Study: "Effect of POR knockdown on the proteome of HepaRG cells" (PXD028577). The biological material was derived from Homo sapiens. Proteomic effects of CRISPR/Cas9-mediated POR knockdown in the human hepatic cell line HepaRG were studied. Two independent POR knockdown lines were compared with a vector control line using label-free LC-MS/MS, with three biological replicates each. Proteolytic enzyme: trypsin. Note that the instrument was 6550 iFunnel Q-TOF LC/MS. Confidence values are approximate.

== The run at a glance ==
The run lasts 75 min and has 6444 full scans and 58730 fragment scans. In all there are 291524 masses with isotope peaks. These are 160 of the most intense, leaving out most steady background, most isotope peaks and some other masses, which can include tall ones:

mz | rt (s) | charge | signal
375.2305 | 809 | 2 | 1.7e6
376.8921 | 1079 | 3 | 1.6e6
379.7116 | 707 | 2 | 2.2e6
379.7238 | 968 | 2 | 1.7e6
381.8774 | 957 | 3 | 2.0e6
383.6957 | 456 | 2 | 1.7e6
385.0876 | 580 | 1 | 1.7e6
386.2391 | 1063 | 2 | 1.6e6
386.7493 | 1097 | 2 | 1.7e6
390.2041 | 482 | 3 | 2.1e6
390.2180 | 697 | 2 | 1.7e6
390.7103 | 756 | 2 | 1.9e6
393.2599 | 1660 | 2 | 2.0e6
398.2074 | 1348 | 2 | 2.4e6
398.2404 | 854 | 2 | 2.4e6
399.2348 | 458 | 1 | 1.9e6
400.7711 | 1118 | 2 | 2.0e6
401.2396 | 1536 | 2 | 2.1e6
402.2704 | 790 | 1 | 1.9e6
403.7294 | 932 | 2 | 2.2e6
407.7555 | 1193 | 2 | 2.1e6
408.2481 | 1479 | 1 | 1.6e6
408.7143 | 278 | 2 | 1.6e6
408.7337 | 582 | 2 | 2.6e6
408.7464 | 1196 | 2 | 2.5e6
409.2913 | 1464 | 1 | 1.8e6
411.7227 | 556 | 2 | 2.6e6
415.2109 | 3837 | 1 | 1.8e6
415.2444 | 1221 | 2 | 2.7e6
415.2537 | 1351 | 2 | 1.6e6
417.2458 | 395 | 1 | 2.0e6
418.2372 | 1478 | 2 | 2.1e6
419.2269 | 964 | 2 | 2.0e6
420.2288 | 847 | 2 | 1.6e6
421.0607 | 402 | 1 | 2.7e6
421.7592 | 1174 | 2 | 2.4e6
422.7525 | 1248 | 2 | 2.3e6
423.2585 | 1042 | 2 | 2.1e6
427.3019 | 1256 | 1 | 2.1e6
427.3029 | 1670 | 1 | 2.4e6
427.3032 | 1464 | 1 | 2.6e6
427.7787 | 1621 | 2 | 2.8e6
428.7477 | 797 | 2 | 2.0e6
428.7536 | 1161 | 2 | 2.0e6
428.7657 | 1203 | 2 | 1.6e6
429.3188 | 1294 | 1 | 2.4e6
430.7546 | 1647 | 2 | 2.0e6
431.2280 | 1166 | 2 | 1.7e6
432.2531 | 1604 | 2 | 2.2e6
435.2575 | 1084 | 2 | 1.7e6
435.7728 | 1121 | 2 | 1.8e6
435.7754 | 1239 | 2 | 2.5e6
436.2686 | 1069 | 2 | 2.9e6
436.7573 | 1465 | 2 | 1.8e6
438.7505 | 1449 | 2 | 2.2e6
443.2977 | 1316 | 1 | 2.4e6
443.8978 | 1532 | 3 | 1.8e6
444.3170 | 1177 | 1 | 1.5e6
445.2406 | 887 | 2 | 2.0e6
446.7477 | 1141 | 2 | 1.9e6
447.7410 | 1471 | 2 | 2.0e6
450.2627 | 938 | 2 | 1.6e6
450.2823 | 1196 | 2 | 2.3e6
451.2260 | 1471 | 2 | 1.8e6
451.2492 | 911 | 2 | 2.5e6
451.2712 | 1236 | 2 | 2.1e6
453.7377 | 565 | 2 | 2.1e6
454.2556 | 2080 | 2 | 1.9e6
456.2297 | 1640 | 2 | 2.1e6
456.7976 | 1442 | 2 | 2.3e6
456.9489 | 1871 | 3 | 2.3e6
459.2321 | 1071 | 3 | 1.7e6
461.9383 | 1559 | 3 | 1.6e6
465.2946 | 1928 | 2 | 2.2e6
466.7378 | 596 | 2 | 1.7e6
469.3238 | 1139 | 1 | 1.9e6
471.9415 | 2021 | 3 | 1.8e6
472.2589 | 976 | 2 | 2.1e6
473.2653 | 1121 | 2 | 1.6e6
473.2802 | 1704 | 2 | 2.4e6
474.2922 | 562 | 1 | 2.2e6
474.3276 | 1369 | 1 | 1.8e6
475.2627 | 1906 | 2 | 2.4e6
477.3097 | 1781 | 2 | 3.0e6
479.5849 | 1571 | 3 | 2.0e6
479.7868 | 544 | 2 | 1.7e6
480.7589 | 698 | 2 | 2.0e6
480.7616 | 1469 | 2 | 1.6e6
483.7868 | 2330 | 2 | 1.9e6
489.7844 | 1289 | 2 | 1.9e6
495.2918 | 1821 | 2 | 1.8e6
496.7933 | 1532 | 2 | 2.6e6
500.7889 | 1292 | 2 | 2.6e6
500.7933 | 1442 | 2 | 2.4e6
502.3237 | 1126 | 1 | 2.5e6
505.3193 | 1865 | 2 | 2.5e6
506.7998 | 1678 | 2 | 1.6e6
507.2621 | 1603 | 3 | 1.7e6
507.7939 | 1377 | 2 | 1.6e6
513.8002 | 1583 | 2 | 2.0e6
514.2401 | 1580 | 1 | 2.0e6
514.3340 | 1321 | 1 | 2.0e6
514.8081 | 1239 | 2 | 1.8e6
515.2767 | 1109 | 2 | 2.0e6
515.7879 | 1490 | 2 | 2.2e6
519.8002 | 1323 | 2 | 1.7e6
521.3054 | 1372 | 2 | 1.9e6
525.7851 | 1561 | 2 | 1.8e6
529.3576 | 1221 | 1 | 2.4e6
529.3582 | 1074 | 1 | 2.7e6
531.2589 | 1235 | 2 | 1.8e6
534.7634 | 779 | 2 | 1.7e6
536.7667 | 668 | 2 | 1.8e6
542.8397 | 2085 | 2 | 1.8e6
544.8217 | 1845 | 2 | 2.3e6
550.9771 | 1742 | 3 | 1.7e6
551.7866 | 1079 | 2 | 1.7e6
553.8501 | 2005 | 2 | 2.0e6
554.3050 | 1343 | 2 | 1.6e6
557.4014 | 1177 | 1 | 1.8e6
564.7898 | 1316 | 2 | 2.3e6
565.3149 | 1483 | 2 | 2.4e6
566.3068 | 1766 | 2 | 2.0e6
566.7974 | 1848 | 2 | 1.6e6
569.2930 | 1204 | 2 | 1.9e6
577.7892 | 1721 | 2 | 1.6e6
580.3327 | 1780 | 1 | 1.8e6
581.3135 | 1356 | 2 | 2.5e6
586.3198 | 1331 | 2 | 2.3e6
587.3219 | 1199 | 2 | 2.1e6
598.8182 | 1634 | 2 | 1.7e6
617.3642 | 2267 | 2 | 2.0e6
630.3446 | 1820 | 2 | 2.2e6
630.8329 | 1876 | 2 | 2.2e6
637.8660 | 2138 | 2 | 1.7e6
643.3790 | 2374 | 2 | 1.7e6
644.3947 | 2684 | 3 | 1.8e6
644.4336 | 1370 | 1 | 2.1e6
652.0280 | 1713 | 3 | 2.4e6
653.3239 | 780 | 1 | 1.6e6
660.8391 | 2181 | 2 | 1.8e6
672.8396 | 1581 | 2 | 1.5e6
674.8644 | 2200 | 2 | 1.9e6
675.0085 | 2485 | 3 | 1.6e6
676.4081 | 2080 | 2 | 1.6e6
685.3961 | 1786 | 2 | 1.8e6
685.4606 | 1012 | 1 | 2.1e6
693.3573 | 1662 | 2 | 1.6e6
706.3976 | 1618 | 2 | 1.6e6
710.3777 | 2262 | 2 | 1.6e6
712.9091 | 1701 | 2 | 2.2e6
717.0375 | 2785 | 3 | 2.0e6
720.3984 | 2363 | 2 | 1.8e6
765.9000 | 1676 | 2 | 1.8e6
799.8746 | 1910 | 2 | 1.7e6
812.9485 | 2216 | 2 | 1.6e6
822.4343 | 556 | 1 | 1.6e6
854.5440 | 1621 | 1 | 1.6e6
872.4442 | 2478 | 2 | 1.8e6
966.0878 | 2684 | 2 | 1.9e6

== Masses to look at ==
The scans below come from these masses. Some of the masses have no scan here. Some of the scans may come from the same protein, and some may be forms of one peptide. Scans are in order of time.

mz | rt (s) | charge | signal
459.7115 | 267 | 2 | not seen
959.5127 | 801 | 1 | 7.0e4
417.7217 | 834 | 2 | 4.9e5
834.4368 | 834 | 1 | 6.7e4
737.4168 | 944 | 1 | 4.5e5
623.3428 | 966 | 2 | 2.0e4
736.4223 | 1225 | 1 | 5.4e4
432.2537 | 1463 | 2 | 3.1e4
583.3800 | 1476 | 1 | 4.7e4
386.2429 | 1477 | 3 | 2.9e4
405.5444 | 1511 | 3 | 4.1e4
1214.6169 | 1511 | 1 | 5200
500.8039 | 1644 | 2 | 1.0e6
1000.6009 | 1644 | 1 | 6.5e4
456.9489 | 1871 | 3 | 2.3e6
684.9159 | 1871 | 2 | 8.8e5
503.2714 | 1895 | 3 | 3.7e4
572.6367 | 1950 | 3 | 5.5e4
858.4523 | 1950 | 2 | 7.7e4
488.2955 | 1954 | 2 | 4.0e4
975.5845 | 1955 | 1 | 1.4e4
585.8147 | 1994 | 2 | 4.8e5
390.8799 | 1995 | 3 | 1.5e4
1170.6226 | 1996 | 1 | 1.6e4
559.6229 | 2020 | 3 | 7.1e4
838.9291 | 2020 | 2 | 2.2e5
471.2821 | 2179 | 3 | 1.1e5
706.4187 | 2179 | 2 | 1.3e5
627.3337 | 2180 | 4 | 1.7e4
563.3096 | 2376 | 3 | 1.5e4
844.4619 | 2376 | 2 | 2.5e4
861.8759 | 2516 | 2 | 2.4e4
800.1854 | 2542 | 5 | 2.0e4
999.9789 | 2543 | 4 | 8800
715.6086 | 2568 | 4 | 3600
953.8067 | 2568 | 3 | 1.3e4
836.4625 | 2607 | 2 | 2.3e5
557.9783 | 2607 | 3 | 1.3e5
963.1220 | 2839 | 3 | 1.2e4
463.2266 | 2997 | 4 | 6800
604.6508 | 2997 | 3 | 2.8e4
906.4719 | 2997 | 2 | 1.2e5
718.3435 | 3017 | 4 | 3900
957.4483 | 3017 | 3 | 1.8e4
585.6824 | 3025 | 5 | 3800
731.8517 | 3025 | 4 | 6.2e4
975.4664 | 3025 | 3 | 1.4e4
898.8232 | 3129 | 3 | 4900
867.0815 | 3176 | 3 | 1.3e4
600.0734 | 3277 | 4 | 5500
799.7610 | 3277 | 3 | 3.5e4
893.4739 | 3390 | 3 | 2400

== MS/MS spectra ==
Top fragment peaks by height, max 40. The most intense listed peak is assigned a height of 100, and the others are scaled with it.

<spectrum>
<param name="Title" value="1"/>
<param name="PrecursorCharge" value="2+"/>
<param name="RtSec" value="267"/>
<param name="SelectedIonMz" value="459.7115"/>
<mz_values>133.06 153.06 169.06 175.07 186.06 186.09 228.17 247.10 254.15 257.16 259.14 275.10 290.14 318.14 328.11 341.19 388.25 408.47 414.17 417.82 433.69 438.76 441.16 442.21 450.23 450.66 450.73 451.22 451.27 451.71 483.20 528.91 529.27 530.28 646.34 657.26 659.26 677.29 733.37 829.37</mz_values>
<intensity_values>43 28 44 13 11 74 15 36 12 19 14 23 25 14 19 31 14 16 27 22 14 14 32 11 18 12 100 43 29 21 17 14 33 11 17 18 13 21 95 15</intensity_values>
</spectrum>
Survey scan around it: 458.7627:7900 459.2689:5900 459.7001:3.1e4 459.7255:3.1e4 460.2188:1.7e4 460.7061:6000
Proposed peptides: none found

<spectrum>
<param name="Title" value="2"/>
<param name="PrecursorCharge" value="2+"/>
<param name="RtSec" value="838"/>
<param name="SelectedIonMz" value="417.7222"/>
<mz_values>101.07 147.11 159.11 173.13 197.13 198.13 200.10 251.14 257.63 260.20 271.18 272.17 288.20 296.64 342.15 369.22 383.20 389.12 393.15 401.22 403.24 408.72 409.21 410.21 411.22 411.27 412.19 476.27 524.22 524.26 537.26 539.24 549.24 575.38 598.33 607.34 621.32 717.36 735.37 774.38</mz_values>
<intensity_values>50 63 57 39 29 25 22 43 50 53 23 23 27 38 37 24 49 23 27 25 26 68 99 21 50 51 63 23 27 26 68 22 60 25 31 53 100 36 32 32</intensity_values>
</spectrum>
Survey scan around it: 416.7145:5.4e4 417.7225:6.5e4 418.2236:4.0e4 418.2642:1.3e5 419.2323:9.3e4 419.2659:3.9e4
Proposed peptides: {"VNTELMK": "probable"}
Assignments: 147.11 y1 | 408.72 prec-H2O++ | 409.21 prec-NH3++ | 621.32 y5 | 717.36 y6-H2O | 735.37 y6

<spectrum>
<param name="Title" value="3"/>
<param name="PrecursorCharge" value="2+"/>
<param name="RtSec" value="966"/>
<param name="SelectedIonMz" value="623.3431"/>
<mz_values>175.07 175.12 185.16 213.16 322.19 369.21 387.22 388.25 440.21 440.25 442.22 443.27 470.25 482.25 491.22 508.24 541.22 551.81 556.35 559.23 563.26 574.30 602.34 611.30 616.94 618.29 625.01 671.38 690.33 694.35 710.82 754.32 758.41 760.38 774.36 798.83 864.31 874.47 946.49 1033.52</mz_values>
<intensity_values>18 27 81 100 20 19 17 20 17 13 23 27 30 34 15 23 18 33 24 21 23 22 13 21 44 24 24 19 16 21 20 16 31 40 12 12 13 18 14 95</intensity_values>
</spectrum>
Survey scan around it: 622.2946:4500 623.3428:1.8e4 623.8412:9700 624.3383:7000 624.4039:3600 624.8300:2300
Proposed peptides: {"LVSSTSDLPK[Carbamyl]R": "probable"}
Assignments: 175.07 int(SS) | 175.12 y1 | 185.16 a2 | 213.16 b2 | 369.21 b4-H2O | 387.22 b4 | 443.27 y3 | 470.25 b5-H2O | 556.35 y4 | 671.38 y5 | 690.33 b7 | 758.41 y6 | 946.49 y8 | 1033.52 y9

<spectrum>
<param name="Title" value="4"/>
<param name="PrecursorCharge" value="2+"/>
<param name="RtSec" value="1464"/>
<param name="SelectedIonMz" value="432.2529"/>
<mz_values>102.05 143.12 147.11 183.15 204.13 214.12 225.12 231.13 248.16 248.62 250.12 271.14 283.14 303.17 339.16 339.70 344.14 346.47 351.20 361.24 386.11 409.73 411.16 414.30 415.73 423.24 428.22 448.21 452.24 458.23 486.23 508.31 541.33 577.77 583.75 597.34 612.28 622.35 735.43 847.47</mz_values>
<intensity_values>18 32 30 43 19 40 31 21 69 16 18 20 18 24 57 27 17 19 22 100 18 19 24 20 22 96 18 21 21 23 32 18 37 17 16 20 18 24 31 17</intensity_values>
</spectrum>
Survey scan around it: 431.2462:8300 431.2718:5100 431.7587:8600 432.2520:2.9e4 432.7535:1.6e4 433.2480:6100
Proposed peptides: {"QLNFLTK": "secure"}
Assignments: 147.11 y1 | 225.12 b2-NH3 | 231.13 y2-NH3 | 248.16 y2 | 303.17 y5-NH3++ | 339.16 b3-NH3 | 361.24 y3 | 423.24 prec-H2O++ | 486.23 b4-NH3 | 508.31 y4 | 622.35 y5 | 735.43 y6

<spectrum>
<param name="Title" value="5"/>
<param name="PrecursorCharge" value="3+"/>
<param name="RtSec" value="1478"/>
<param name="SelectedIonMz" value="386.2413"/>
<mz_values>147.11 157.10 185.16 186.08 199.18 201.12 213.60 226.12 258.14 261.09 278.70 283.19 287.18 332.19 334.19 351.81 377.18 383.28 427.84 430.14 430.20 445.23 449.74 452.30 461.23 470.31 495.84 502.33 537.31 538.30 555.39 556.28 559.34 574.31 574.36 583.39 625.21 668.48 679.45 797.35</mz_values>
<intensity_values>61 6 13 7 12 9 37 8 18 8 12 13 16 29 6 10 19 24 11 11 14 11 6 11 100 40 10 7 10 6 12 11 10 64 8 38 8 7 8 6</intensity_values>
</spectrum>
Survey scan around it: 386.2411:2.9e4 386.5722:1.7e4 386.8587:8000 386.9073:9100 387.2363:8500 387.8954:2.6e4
Proposed peptides: {"RILSLLEGQK": "secure"}
Assignments: 147.11 y1 | 186.08 int(GQ) | 258.14 y2-NH3 | 283.19 b5-H2O++ | 332.19 y3 | 383.28 b3 | 452.30 b4-H2O | 461.23 y4 | 470.31 b4 | 555.39 a5 | 574.31 y5 | 583.39 b5

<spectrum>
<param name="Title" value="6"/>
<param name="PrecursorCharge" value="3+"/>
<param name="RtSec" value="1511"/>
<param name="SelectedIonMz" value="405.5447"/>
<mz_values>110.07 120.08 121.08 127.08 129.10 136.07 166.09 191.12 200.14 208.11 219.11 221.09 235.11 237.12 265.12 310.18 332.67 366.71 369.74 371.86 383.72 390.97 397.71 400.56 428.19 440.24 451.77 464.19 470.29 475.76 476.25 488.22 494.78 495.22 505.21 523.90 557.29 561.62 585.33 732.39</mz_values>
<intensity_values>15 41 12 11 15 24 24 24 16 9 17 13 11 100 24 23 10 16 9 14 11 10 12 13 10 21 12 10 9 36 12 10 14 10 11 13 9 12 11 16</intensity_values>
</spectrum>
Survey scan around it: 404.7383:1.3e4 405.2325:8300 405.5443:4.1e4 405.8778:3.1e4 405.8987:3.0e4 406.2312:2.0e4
Proposed peptides: {"TYAFFSHTIK": "secure"}
Assignments: 110.07 imm. H | 120.08 imm. F | 121.08 imm. F 13C | 129.10 y1-H2O | 136.07 imm. Y | 235.11 int(YA) | 237.12 a2 | 265.12 b2 | 366.71 y6++ | 371.86 y9+++ | 440.24 y7++ | 475.76 y8++ | 557.29 y9++ | 585.33 y5 | 732.39 y6

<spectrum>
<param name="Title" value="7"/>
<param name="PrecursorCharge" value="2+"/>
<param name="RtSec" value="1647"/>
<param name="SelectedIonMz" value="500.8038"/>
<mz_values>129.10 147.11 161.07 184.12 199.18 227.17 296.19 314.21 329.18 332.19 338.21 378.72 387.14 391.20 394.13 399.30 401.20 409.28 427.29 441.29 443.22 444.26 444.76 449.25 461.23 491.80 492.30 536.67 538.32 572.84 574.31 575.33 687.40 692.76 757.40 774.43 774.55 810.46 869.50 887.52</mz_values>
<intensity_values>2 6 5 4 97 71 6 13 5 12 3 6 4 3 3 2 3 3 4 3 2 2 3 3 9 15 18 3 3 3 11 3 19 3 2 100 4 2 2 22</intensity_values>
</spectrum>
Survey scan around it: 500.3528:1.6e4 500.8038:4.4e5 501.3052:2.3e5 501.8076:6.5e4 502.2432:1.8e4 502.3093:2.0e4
Relative to scan 5, the neutral mass is about 156.11 Da lighter. Recurring here: scan 5's y1, y3, y4 and y5. Shifted by that mass: that scan's b4 to 314.21 (b3 here).
Proposed peptides: {"ILSLLEGQK": "secure"}
Assignments: 129.10 y1-H2O | 147.11 y1 | 199.18 a2 | 227.17 b2 | 296.19 b3-H2O | 314.21 b3 | 332.19 y3 | 378.72 y7-H2O++ | 409.28 b4-H2O | 427.29 b4 | 443.22 y4-H2O | 444.26 y8++ | 461.23 y4 | 491.80 prec-H2O++ | 492.30 prec-H2O++ 13C | 574.31 y5 | 687.40 y6 | 757.40 y7-NH3 | 774.43 y7 | 869.50 y8-H2O | 887.52 y8

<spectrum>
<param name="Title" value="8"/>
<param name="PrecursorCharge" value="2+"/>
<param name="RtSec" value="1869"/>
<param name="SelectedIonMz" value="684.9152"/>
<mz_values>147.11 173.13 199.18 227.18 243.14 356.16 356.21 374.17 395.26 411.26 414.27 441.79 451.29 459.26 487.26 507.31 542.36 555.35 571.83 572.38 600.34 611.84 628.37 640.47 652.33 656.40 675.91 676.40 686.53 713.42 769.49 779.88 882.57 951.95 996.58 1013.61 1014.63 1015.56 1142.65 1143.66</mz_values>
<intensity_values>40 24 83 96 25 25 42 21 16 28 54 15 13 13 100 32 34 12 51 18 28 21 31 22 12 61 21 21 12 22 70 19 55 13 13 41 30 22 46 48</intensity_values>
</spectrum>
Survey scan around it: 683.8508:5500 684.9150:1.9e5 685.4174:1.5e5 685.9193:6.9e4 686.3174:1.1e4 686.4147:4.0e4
Proposed peptides: {"LLEMILNKPGLK": "secure"}
Assignments: 147.11 y1 | 199.18 a2 | 227.18 b2 | 356.16 int(LEM-H2O) | 356.21 b3 | 374.17 int(LEM) | 414.27 y4 | 441.79 y8++ | 459.26 a4 | 487.26 b4 | 507.31 y9++ | 542.36 y5 | 571.83 y10++ | 600.34 b5 | 628.37 y11++ | 656.40 y6 | 675.91 prec-H2O++ | 676.40 prec-NH3++ | 713.42 b6 | 769.49 y7 | 882.57 y8 | 996.58 y9-NH3 | 1013.61 y9 | 1142.65 y10

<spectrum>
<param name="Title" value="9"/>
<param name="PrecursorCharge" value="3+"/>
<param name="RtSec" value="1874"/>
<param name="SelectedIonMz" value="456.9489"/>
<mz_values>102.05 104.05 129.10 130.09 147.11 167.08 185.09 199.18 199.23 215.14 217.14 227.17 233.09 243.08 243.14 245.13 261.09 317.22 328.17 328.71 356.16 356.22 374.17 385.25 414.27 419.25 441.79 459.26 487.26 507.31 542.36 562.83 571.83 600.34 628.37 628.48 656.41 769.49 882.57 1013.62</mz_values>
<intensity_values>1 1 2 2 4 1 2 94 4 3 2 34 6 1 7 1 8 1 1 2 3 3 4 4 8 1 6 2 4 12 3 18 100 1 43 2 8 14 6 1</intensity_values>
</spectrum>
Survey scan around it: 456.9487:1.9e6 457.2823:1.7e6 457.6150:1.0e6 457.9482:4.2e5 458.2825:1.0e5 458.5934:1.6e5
Same neutral mass as scan 8, in a different charge state and at about the same time. Shared peaks include that scan's y6, y7, y8, y8++, y9, y9++, y10++ and y11++.
Proposed peptides: {"LLEMILNKPGLK": "secure"}
Assignments: 102.05 imm. E | 104.05 imm. M | 129.10 y1-H2O | 130.09 y1-NH3 | 147.11 y1 | 199.18 a2 | 217.14 int(MI-CO) | 227.17 b2 | 233.09 int(EM-CO) | 243.08 int(EM-H2O) | 245.13 int(MI) | 261.09 int(EM) | 317.22 y3 | 328.71 y6++ | 356.16 int(LEM-H2O) | 356.22 b3 | 374.17 int(LEM) | 385.25 y7++ | 414.27 y4 | 419.25 y11+++ | 441.79 y8++ | 459.26 a4 | 487.26 b4 | 507.31 y9++ | 542.36 y5 | 562.83 y10-H2O++ | 571.83 y10++ | 600.34 b5 | 628.37 y11++ | 656.41 y6 | 769.49 y7 | 882.57 y8 | 1013.62 y9

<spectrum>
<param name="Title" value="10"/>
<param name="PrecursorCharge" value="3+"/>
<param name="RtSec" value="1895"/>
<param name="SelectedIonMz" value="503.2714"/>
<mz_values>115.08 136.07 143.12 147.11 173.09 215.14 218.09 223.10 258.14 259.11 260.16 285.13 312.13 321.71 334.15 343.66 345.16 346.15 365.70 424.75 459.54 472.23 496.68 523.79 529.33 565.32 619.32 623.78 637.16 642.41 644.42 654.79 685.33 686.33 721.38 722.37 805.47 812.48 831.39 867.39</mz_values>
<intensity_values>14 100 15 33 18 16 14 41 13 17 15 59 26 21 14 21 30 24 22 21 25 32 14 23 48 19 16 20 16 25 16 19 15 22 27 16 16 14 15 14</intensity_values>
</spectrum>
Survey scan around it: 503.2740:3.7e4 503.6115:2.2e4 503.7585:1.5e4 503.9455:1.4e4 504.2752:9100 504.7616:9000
Proposed peptides: {"VNMVTASYITPALK": "probable"}
Assignments: 136.07 imm. Y | 147.11 y1 | 321.71 y6++ | 345.16 b3 | 523.79 y10-H2O++ | 529.33 y5 | 642.41 y6 | 685.33 b7-H2O | 805.47 y7

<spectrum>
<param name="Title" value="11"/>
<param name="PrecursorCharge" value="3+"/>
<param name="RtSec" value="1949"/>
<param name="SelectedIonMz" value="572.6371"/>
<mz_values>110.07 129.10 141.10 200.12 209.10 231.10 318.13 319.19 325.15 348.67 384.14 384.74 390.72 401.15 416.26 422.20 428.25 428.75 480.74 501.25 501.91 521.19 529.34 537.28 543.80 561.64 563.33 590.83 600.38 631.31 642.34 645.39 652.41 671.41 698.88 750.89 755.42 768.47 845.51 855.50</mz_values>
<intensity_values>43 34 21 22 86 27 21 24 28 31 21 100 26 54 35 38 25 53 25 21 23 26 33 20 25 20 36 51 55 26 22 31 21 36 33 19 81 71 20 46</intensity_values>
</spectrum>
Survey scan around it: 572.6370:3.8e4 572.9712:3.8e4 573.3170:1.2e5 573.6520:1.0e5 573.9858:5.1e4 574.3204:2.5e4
Proposed peptides: {"EASMVITESPAALQLR": "probable"}
Assignments: 200.12 y3-NH3++ | 318.13 int(TES) | 384.74 y7++ | 401.15 b4-H2O | 416.26 y3 | 428.25 y8++ | 529.34 y4 | 590.83 y11-H2O++ | 600.38 y5 | 631.31 b6 | 671.41 y6 | 768.47 y7 | 855.50 y8

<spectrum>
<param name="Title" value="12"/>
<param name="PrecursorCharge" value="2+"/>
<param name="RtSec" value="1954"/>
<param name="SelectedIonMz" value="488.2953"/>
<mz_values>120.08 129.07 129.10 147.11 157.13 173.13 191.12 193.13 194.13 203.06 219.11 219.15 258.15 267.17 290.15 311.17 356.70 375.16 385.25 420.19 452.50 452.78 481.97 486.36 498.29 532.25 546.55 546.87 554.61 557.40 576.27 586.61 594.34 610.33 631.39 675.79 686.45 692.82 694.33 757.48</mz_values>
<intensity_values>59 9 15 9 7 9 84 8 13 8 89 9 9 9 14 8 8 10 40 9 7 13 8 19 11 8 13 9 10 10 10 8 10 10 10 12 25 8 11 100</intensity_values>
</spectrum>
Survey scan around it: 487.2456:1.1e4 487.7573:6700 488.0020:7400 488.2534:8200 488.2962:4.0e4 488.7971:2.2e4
Proposed peptides: {"AFAEALLLK": "secure"}
Assignments: 120.08 imm. F | 129.10 y1-H2O | 147.11 y1 | 191.12 a2 | 219.11 b2 | 290.15 b3 | 452.78 y8++ | 486.36 y4 | 557.40 y5 | 686.45 y6 | 757.48 y7

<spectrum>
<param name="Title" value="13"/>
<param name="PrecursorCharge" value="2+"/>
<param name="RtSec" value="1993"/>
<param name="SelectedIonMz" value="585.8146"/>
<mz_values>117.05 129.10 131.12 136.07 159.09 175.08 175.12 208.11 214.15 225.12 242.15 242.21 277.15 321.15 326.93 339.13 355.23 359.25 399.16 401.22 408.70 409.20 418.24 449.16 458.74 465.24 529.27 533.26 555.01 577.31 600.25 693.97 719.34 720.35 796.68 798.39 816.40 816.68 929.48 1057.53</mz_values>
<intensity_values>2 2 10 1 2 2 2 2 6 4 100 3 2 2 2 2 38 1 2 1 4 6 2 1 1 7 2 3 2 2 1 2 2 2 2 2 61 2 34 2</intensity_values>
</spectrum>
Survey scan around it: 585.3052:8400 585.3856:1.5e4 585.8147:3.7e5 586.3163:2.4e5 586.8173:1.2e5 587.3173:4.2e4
Proposed peptides: {"IQLPWDSVGR": "secure"}
Assignments: 159.09 imm. W | 175.12 y1 | 214.15 a2 | 225.12 b2-NH3 | 242.15 b2 | 355.23 b3 | 399.16 int(PWD) | 401.22 y4-NH3 | 408.70 y7++ | 418.24 y4 | 465.24 y8++ | 529.27 y9++ | 533.26 y5 | 577.31 prec-NH3++ | 719.34 y6 | 798.39 y7-H2O | 816.40 y7 | 929.48 y8 | 1057.53 y9

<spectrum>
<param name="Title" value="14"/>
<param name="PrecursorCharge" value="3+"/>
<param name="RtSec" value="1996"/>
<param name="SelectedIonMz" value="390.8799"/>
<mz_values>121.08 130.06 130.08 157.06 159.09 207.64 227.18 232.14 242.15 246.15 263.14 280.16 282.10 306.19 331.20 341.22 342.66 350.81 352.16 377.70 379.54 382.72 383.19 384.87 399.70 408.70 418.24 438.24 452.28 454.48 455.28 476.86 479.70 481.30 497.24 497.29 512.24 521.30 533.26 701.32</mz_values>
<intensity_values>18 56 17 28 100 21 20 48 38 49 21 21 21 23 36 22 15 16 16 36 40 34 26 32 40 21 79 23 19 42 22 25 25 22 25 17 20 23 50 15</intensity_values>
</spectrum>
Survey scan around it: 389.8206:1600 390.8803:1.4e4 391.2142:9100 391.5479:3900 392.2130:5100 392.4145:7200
The same neutral mass as scan 13, at another charge and at about the same time. Recurring here: that scan's b2, y4, y5 and y7++.
Proposed peptides: {"IQLPWDSVGR": "secure"}
Assignments: 159.09 imm. W | 232.14 y2 | 242.15 b2 | 331.20 y3 | 384.87 prec-H2O+++ | 399.70 y7-H2O++ | 408.70 y7++ | 418.24 y4 | 452.28 b4 | 533.26 y5 | 701.32 y6-H2O

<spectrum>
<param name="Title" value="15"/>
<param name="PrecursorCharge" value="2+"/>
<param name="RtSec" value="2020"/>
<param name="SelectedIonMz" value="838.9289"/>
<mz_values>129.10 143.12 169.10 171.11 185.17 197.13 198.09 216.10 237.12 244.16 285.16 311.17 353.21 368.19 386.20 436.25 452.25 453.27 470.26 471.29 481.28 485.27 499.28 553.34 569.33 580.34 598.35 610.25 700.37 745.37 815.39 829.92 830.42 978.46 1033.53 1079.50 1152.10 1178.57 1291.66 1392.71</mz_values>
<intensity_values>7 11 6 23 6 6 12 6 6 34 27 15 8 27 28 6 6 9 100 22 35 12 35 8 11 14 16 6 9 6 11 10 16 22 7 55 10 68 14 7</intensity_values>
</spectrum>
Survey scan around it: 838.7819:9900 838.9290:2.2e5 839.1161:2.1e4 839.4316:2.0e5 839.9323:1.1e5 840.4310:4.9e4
Proposed peptides: {"GINTLVTYDMVPEPK": "secure"}
Assignments: 129.10 y1-H2O | 143.12 a2 | 171.11 b2 | 197.13 int(VP) | 198.09 int(NT-H2O) | 216.10 int(NT) | 244.16 y2 | 285.16 b3 | 368.19 b4-H2O | 386.20 b4 | 452.25 y4-H2O | 470.26 y4 | 471.29 a5 | 481.28 b5-H2O | 499.28 b5 | 569.33 y5 | 580.34 b6-H2O | 598.35 b6 | 700.37 y6 | 745.37 y13-NH3++ | 815.39 y7 | 829.92 prec-H2O++ | 830.42 prec-NH3++ | 978.46 y8 | 1079.50 y9 | 1178.57 y10 | 1291.66 y11 | 1392.71 y12

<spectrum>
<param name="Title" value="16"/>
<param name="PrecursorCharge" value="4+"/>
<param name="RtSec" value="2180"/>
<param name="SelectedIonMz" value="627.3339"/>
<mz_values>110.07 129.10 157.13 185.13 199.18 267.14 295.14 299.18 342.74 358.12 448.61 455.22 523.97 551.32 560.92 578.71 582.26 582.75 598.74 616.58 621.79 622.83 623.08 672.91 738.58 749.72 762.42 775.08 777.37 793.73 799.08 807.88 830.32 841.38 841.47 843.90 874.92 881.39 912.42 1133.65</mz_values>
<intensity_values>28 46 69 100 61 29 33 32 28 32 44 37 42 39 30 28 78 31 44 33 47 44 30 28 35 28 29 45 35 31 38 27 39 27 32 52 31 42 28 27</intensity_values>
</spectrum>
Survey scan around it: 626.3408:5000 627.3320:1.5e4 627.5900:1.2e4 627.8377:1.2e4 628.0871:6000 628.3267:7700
Proposed peptides: not identified

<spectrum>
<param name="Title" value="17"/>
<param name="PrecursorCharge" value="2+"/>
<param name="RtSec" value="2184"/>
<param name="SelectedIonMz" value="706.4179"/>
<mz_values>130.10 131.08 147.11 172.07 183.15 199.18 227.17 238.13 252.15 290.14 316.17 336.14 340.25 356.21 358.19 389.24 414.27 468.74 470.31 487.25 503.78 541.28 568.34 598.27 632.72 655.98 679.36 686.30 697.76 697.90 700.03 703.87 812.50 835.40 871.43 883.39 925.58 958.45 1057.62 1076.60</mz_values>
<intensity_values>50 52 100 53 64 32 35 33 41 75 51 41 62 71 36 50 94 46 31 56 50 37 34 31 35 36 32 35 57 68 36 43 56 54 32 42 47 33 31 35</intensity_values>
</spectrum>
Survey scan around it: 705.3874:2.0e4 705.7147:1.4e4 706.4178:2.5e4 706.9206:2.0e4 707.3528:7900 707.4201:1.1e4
Against scan 9, this peptide measures about 43.00 Da heavier. Recurring here: that scan's b2, b3, b4, y1 and y4. Shifted by that mass: that scan's y7 to 812.50, y8 to 925.58.
Proposed peptides: {"LLEMILNK[Carbamyl]PGLK": "probable"}
Assignments: 147.11 y1 | 199.18 a2 | 227.17 b2 | 356.21 b3 | 414.27 y4 | 487.25 b4 | 568.34 y5-NH3 | 697.90 prec-NH3++ | 812.50 y7 | 925.58 y8

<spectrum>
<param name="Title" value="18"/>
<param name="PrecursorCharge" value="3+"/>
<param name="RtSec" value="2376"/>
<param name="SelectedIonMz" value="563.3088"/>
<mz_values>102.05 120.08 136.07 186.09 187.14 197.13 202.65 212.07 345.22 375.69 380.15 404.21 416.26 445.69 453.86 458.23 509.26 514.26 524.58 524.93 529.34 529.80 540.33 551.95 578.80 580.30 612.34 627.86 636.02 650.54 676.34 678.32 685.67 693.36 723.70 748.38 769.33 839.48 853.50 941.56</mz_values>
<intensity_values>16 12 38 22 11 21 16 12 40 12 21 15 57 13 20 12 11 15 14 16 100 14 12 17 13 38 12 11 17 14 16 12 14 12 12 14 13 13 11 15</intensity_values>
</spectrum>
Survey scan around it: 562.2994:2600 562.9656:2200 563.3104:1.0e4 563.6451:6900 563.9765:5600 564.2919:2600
Proposed peptides: {"NTM[Oxidation]SLLAANNLLAGLR": "probable"}
Assignments: 345.22 y3 | 416.26 y4 | 529.34 y5 | 676.34 b6 | 853.50 y8-NH3 | 941.56 y9

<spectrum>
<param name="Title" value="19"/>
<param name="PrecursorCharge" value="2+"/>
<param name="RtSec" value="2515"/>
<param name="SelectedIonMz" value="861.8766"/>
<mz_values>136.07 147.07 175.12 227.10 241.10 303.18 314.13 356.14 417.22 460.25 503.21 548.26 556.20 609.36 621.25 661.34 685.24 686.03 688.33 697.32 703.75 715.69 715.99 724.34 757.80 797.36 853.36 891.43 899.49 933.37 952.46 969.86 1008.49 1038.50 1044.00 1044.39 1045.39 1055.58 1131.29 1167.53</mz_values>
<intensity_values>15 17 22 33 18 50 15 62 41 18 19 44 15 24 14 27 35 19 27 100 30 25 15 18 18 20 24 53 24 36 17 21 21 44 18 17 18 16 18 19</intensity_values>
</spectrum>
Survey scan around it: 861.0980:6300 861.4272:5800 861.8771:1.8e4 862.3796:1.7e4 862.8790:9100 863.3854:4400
Proposed peptides: {"C[Pyro-carbamidomethyl]VSPEEFTEIMNQR": "favoured"}
Assignments: 175.12 y1 | 227.10 int(PE) | 303.18 y2 | 314.13 int(SPE) | 356.14 int(PEE) | 417.22 y3 | 503.21 int(PEEF) | 548.26 y4 | 556.20 b5 | 661.34 y5 | 685.24 b6 | 688.33 y11-H2O++ | 697.32 y11++ | 853.36 prec-NH3++ | 891.43 y7 | 933.37 b8 | 1038.50 y8 | 1044.39 b9-H2O | 1167.53 y9

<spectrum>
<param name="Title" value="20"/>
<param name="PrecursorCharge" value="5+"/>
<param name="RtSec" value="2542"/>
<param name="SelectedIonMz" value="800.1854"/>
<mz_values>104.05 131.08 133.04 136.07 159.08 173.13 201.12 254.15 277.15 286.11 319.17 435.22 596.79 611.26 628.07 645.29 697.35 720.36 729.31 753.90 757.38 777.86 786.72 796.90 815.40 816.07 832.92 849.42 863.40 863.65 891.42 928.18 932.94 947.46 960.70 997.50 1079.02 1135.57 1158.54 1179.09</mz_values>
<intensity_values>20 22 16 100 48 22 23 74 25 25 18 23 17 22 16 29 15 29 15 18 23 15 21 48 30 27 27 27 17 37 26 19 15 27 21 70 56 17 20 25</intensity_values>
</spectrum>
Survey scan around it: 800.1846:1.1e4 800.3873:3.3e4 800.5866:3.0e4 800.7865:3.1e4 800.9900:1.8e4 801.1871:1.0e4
Proposed peptides: {"ASLYLSTHNGNMYTSSLYGC[Carbamidomethyl]LASLLSHHSAQELAGSR": "probable"}
Assignments: 104.05 imm. M | 131.08 a2 | 133.04 imm. C(cam) | 136.07 imm. Y | 159.08 b2 | 173.13 int(SL-CO) | 201.12 int(SL) | 254.15 b3-H2O | 277.15 int(LY) | 286.11 int(NGN) | 319.17 y3 | 435.22 b4 | 596.79 y11++ | 645.29 b12++ | 757.38 y21+++ | 796.90 y15++ | 815.40 y23+++ | 997.50 y19++ | 1079.02 y20++ | 1135.57 y21++ | 1158.54 b11 | 1179.09 y22++

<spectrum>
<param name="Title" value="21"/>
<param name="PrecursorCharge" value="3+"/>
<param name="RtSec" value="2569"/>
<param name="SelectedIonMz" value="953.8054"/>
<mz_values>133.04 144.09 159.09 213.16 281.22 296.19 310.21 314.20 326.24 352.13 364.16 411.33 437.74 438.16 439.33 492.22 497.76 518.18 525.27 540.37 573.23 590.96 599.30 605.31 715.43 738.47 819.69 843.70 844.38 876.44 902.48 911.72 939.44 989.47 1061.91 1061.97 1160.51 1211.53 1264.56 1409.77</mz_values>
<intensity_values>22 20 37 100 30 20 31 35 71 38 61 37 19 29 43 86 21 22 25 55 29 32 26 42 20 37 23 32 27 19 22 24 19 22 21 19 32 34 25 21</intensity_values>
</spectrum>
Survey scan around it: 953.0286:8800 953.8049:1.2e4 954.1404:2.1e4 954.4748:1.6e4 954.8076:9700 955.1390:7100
Proposed peptides: {"VILITPTPLC[Carbamidomethyl]ETAWEEQC[Carbamidomethyl]IIQGC[Carbamidomethyl]K": "probable"}
Assignments: 159.09 imm. W | 213.16 b2 | 326.24 b3 | 364.16 y3 | 411.33 a4 | 439.33 b4 | 492.22 y4 | 540.37 b5 | 573.23 int(WEEQ) | 605.31 y5 | 738.47 b7 | 1160.51 y19++ | 1264.56 y10 | 1409.77 b13

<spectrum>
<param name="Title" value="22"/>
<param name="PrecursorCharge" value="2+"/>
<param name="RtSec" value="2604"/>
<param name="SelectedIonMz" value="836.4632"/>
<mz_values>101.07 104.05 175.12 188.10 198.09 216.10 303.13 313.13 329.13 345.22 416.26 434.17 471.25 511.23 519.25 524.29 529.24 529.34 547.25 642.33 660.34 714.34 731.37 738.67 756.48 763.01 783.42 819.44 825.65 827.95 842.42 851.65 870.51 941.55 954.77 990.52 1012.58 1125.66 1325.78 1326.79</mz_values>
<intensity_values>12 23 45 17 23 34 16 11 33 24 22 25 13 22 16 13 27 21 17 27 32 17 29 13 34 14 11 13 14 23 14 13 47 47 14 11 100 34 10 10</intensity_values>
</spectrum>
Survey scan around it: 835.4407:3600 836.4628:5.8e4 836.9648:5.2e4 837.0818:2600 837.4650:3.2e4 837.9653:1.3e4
Compared with scan 18, the neutral mass is about 15.99 Da lighter. The peaks in common include scan 18's y3, y4, y5 and y9. Shifted by that mass: that scan's b6 to 660.34.
Proposed peptides: {"NTMSLLAANNLLAGLR": "secure"}
Assignments: 104.05 imm. M | 175.12 y1 | 188.10 a2 | 198.09 b2-H2O | 216.10 b2 | 329.13 b3-H2O | 345.22 y3 | 416.26 y4 | 434.17 b4 | 519.25 a5 | 529.24 b5-H2O | 529.34 y5 | 547.25 b5 | 642.33 b6-H2O | 660.34 b6 | 714.34 b7-NH3 | 731.37 b7 | 756.48 y7 | 827.95 prec-NH3++ | 870.51 y8 | 941.55 y9 | 1012.58 y10 | 1125.66 y11 | 1325.78 y13 | 1326.79 y13 13C

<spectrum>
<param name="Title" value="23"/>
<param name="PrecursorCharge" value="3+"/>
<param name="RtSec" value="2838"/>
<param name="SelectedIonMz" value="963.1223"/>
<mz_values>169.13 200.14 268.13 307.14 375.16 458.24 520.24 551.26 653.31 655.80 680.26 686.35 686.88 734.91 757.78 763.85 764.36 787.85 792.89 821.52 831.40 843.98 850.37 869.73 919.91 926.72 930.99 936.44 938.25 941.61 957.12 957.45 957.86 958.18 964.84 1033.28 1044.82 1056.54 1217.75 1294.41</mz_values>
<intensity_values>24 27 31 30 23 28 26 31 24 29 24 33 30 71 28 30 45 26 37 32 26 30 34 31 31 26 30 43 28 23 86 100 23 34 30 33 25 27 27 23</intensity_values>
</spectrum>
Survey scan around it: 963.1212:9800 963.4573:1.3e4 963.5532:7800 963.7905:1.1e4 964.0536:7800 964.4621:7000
Proposed peptides: {"QAGSDRPFTLDDLQYMIFHTPFC[Carbamidomethyl]K": "uncertain"}
Assignments: 307.14 y2 | 520.24 int(DLQY) | 551.26 y4 | 763.85 b14-H2O++ | 764.36 b14-NH3++ | 792.89 y12++ | 919.91 b16++ | 936.44 y7 | 957.12 prec-H2O+++ | 957.45 prec-NH3+++

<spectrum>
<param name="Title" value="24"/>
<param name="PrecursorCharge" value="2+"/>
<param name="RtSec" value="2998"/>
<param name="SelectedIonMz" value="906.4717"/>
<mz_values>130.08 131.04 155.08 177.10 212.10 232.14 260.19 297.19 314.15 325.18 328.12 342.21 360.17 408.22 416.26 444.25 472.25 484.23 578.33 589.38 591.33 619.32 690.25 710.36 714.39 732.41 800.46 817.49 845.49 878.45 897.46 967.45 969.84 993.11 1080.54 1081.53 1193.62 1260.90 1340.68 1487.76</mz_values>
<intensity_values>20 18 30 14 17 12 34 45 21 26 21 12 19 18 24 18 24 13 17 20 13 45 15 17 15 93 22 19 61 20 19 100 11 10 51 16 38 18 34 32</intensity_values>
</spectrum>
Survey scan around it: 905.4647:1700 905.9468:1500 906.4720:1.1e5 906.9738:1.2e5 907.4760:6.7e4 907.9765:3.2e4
Proposed peptides: {"GPGLFFILPC[Carbamidomethyl]TDSFIK": "secure"}
Assignments: 130.08 y1-NH3 | 155.08 b2 | 212.10 b3 | 260.19 y2 | 297.19 a4 | 325.18 b4 | 408.22 int(LFF) | 444.25 a5 | 472.25 b5 | 484.23 y8++ | 591.33 y5-H2O | 619.32 b6 | 710.36 y6 | 714.39 b7-H2O | 732.41 b7 | 817.49 a8 | 845.49 b8 | 897.46 prec-H2O++ | 967.45 y8 | 1080.54 y9 | 1193.62 y10 | 1340.68 y11 | 1487.76 y12

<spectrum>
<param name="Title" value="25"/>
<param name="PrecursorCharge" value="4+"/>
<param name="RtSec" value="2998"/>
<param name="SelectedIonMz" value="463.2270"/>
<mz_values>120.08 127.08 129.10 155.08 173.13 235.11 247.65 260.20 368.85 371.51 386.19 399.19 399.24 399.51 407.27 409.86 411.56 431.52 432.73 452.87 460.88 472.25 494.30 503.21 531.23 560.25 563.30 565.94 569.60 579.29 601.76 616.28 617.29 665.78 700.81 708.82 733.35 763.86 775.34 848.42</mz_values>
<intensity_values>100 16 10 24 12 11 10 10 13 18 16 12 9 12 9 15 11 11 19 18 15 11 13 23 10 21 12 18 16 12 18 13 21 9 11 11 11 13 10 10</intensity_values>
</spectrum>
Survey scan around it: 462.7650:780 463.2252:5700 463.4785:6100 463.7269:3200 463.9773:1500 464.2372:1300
Proposed peptides: {"GPGLFFILPC[Carbamidomethyl]TDSFIK with a calcium ion in place of two protons (+37.947 Da) (unlocalised)": "uncertain"}
Assignments: 120.08 imm. F | 127.08 a2 | 155.08 b2 | 247.65 y4++ | 260.20 y2 | 407.27 y3 | 472.25 b5 | 494.30 y4 | 503.21 y8++ | 616.28 y10++ | 848.42 y14++

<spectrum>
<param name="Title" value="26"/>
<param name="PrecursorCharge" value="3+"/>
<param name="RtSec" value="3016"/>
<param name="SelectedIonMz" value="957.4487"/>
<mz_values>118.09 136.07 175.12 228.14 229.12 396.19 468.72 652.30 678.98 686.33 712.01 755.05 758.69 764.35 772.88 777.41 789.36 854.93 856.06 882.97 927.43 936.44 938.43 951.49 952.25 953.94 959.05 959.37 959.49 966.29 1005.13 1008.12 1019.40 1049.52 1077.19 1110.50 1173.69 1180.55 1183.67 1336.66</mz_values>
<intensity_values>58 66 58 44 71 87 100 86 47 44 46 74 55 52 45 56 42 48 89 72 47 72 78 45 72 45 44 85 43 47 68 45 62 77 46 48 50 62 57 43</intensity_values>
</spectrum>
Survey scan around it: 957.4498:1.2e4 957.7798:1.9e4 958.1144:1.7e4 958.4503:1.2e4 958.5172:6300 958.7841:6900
Proposed peptides: {"[Gln->pyro-Glu]-QAGSDRPFTLDDLQYMIFHTPFC[Carbamidomethyl]K": "probable"}
Assignments: 136.07 imm. Y | 468.72 y7++ | 652.30 y5 | 764.35 b14++ | 789.36 y6 | 936.44 y7 | 1049.52 y8 | 1180.55 y9

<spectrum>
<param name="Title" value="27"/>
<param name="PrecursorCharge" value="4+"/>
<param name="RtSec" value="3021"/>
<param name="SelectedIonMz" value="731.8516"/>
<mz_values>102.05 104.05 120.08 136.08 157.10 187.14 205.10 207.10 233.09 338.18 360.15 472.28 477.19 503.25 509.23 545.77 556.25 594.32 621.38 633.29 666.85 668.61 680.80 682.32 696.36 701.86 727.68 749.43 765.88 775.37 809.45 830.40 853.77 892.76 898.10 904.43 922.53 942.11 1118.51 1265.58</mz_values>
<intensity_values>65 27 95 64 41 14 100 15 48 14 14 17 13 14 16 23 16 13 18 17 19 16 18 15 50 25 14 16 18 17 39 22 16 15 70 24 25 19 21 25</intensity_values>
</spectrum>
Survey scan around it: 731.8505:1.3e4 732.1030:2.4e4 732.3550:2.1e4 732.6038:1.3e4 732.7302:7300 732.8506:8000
Proposed peptides: {"TMETLHLEYFEEAMNYLLSHPEVK": "probable"}
Assignments: 102.05 imm. E | 104.05 imm. M | 120.08 imm. F | 136.08 imm. Y | 205.10 a2 | 233.09 b2 | 472.28 y4 | 477.19 int(FEEA) | 633.29 b10++ | 696.36 y6 | 765.88 y13++ | 809.45 y7 | 830.40 y14++ | 898.10 y22+++ | 922.53 y8 | 1118.51 b9 | 1265.58 b10

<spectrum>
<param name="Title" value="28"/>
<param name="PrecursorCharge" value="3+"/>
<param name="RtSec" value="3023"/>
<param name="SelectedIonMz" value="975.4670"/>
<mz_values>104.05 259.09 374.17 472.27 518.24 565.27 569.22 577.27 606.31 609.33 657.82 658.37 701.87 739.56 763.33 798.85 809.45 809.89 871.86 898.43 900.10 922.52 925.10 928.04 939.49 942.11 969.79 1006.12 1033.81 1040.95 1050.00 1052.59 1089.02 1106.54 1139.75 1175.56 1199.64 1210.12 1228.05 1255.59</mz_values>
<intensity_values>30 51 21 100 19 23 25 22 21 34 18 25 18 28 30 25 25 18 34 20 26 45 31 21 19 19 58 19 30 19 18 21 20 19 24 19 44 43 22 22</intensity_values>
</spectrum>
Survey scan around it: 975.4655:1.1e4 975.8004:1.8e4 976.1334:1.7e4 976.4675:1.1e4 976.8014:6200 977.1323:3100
Same neutral mass as scan 27, in a different charge state and at about the same time. Recurring here: that scan's y4, y7 and y8.
Proposed peptides: {"TMETLHLEYFEEAMNYLLSHPEVK": "probable"}
Assignments: 104.05 imm. M | 472.27 y4 | 569.22 int(EYFE) | 609.33 y5 | 809.45 y7 | 922.52 y8 | 969.79 prec-NH3+++ | 1050.00 y17++ | 1106.54 y18++ | 1199.64 y10

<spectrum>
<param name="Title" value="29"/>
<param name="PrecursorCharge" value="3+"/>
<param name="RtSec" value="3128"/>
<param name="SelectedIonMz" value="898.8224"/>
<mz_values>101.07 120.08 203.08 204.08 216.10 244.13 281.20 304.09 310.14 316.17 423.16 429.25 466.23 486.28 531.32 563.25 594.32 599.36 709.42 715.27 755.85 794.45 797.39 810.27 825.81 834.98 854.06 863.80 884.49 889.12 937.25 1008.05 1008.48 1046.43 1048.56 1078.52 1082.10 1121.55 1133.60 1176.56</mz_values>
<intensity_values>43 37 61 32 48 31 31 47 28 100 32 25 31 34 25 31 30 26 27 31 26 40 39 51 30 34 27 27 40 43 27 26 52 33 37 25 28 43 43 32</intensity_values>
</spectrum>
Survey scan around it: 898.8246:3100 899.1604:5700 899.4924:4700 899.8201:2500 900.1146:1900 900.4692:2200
Proposed peptides: unidentified

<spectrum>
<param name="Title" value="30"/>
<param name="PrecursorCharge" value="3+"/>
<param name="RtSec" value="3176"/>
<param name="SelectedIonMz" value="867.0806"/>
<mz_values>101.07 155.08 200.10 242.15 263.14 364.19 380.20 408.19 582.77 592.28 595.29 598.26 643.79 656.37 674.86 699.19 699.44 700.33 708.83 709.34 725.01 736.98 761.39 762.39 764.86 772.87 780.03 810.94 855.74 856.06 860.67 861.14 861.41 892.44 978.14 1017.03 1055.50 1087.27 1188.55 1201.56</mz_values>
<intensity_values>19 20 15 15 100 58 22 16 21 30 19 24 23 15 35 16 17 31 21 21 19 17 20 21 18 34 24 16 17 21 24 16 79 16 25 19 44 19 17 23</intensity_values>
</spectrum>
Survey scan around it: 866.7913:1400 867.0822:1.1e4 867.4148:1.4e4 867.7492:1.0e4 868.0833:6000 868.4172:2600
Proposed peptides: {"QAGSDRPFTLDDLQYMIFHTPF": "probable"}
Assignments: 101.07 a1 | 200.10 b2 | 242.15 int(LQ) | 263.14 y2 | 364.19 y3 | 592.28 y9++ | 598.26 b6-NH3 | 700.33 b13-NH3++ | 708.83 b13++ | 709.34 b13++ 13C | 761.39 y6 | 772.87 b14++ | 892.44 y7 | 1055.50 y8 | 1188.55 b11

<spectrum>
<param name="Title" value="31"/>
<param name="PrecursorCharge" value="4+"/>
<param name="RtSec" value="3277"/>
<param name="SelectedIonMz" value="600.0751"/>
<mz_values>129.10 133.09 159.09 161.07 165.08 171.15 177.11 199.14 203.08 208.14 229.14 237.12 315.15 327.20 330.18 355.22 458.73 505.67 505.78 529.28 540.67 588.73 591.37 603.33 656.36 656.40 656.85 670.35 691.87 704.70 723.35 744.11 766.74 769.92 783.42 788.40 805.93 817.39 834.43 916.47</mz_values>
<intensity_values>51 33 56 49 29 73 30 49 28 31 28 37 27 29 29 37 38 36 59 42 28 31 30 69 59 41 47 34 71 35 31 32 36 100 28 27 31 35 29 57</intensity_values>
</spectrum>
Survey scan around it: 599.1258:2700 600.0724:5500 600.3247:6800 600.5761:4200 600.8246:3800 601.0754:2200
Proposed peptides: {"VVAFGQWAGVAGMINILHGMGLR": "probable"}
Assignments: 159.09 imm. W | 171.15 a2 | 199.14 b2 | 505.78 y9++ | 656.36 y12++ | 670.35 y6 | 691.87 y13++ | 766.74 y22+++ | 769.92 y15++ | 783.42 y7 | 788.40 b7 | 916.47 b9

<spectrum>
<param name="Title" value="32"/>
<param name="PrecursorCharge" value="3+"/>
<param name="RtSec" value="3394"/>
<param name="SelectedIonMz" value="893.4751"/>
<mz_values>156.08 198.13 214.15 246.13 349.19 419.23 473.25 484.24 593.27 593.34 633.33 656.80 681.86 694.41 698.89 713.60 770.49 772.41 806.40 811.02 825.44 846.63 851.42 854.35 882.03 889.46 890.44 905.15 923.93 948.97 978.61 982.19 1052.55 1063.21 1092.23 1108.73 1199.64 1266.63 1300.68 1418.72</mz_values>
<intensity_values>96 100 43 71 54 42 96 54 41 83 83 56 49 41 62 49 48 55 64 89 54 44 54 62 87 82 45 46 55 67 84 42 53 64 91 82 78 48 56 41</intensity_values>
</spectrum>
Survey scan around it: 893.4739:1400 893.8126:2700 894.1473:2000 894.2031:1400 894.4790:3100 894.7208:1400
Proposed peptides: {"VPIPWVSGTSASTPVFGGILSLINEH": "uncertain"}
Assignments: 156.08 y1 | 593.34 b5 | 825.44 y7 | 1052.55 y10 | 1199.64 y11

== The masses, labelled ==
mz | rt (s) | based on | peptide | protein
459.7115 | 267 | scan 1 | no label | -
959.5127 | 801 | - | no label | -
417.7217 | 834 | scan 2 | VNTELMK | TPP1
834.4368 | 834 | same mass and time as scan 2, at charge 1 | VNTELMK | TPP1
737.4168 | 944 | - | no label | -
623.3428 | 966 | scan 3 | LVSSTSDLPK[Carbamyl]R | HMGCS2
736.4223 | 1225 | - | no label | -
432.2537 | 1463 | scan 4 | QLNFLTK | ILK
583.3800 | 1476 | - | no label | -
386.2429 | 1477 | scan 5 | RILSLLEGQK | ALDH3A2
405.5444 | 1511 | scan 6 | TYAFFSHTIK | AASS
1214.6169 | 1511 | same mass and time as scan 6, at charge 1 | TYAFFSHTIK | AASS
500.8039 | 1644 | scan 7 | ILSLLEGQK | ALDH3A2
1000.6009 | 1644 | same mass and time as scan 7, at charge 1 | ILSLLEGQK | ALDH3A2
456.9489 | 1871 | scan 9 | LLEMILNKPGLK | AKR1C2
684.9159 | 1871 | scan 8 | LLEMILNKPGLK | AKR1C2
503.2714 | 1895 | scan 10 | VNMVTASYITPALK | AASS
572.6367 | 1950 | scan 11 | EASMVITESPAALQLR | STOM
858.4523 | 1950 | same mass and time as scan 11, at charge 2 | EASMVITESPAALQLR | STOM
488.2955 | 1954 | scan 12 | AFAEALLLK | HPGD
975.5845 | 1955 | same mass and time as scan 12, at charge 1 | AFAEALLLK | HPGD
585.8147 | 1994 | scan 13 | IQLPWDSVGR | HMGCS2
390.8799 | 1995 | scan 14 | IQLPWDSVGR | HMGCS2
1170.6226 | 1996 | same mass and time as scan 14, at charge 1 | IQLPWDSVGR | HMGCS2
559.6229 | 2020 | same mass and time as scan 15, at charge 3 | GINTLVTYDMVPEPK | COX5A
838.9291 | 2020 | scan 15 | GINTLVTYDMVPEPK | COX5A
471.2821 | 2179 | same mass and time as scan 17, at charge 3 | LLEMILNK[Carbamyl]PGLK | AKR1C2
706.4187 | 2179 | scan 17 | LLEMILNK[Carbamyl]PGLK | AKR1C2
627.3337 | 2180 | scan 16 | no label | -
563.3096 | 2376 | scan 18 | NTM[Oxidation]SLLAANNLLAGLR | GRHPR
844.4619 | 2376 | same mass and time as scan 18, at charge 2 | NTM[Oxidation]SLLAANNLLAGLR | GRHPR
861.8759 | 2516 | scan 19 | C[Pyro-carbamidomethyl]VSPEEFTEIMNQR (uncertain) | HMGCS2, if the peptide is right
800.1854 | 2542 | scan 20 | ASLYLSTHNGNMYTSSLYGC[Carbamidomethyl]LASLLSHHSAQELAGSR | HMGCS2
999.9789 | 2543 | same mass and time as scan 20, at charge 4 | ASLYLSTHNGNMYTSSLYGC[Carbamidomethyl]LASLLSHHSAQELAGSR | HMGCS2
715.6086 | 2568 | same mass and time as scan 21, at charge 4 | VILITPTPLC[Carbamidomethyl]ETAWEEQC[Carbamidomethyl]IIQGC[Carbamidomethyl]K | IAH1
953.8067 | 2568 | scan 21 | VILITPTPLC[Carbamidomethyl]ETAWEEQC[Carbamidomethyl]IIQGC[Carbamidomethyl]K | IAH1
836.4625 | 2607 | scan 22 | NTMSLLAANNLLAGLR | GRHPR
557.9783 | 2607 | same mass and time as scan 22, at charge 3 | NTMSLLAANNLLAGLR | GRHPR
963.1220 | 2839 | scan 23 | QAGSDRPFTLDDLQYMIFHTPFC[Carbamidomethyl]K (uncertain) | HMGCS2, if the peptide is right
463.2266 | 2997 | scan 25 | GPGLFFILPC[Carbamidomethyl]TDSFIK with a calcium ion in place of two protons (+37.947 Da); the site is not settled (only a guess) | STOM, if the peptide is right
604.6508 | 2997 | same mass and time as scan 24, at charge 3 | GPGLFFILPC[Carbamidomethyl]TDSFIK | STOM
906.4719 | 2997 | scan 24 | GPGLFFILPC[Carbamidomethyl]TDSFIK | STOM
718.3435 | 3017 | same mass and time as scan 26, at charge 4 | [Gln->pyro-Glu]-QAGSDRPFTLDDLQYMIFHTPFC[Carbamidomethyl]K | HMGCS2
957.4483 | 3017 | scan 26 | [Gln->pyro-Glu]-QAGSDRPFTLDDLQYMIFHTPFC[Carbamidomethyl]K | HMGCS2
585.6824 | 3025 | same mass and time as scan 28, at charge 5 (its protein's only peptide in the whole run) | TMETLHLEYFEEAMNYLLSHPEVK | ACOT2 (rests on one peptide)
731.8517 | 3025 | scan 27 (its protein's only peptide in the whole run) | TMETLHLEYFEEAMNYLLSHPEVK | ACOT2 (rests on one peptide)
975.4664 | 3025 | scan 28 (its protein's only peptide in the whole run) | TMETLHLEYFEEAMNYLLSHPEVK | ACOT2 (rests on one peptide)
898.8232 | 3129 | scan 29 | no label | -
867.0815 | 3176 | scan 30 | QAGSDRPFTLDDLQYMIFHTPF | HMGCS2
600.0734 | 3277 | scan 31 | VVAFGQWAGVAGMINILHGMGLR | AASS
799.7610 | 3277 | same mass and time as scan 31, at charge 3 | VVAFGQWAGVAGMINILHGMGLR | AASS
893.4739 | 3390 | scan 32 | VPIPWVSGTSASTPVFGGILSLINEH (uncertain) | TPP1, if the peptide is right

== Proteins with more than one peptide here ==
- Scans 3, 13, 14, 20, 26 and 30: 5 peptides of Hydroxymethylglutaryl-CoA synthase, mitochondrial (HMGCS2, P54868). These scans cover residues 117-126, 283-306, 370-406 and 438-448 of its 508 residues. Scans 19 and 23 may belong here too.
- Scans 5 and 7: 2 peptides of Aldehyde dehydrogenase family 3 member A2 (ALDH3A2, P51648). These scans cover residues 290-299 of its 485 residues.
- Scans 6, 10 and 31: 3 peptides of Alpha-aminoadipic semialdehyde synthase, mitochondrial (AASS, Q9UDR5). These scans cover residues 105-114, 147-169 and 571-584 of its 926 residues.
- Scans 11 and 24: 2 peptides of Stomatin (STOM, P27105). These scans cover residues 78-93 and 236-251 of its 288 residues. Scan 25 may belong here too.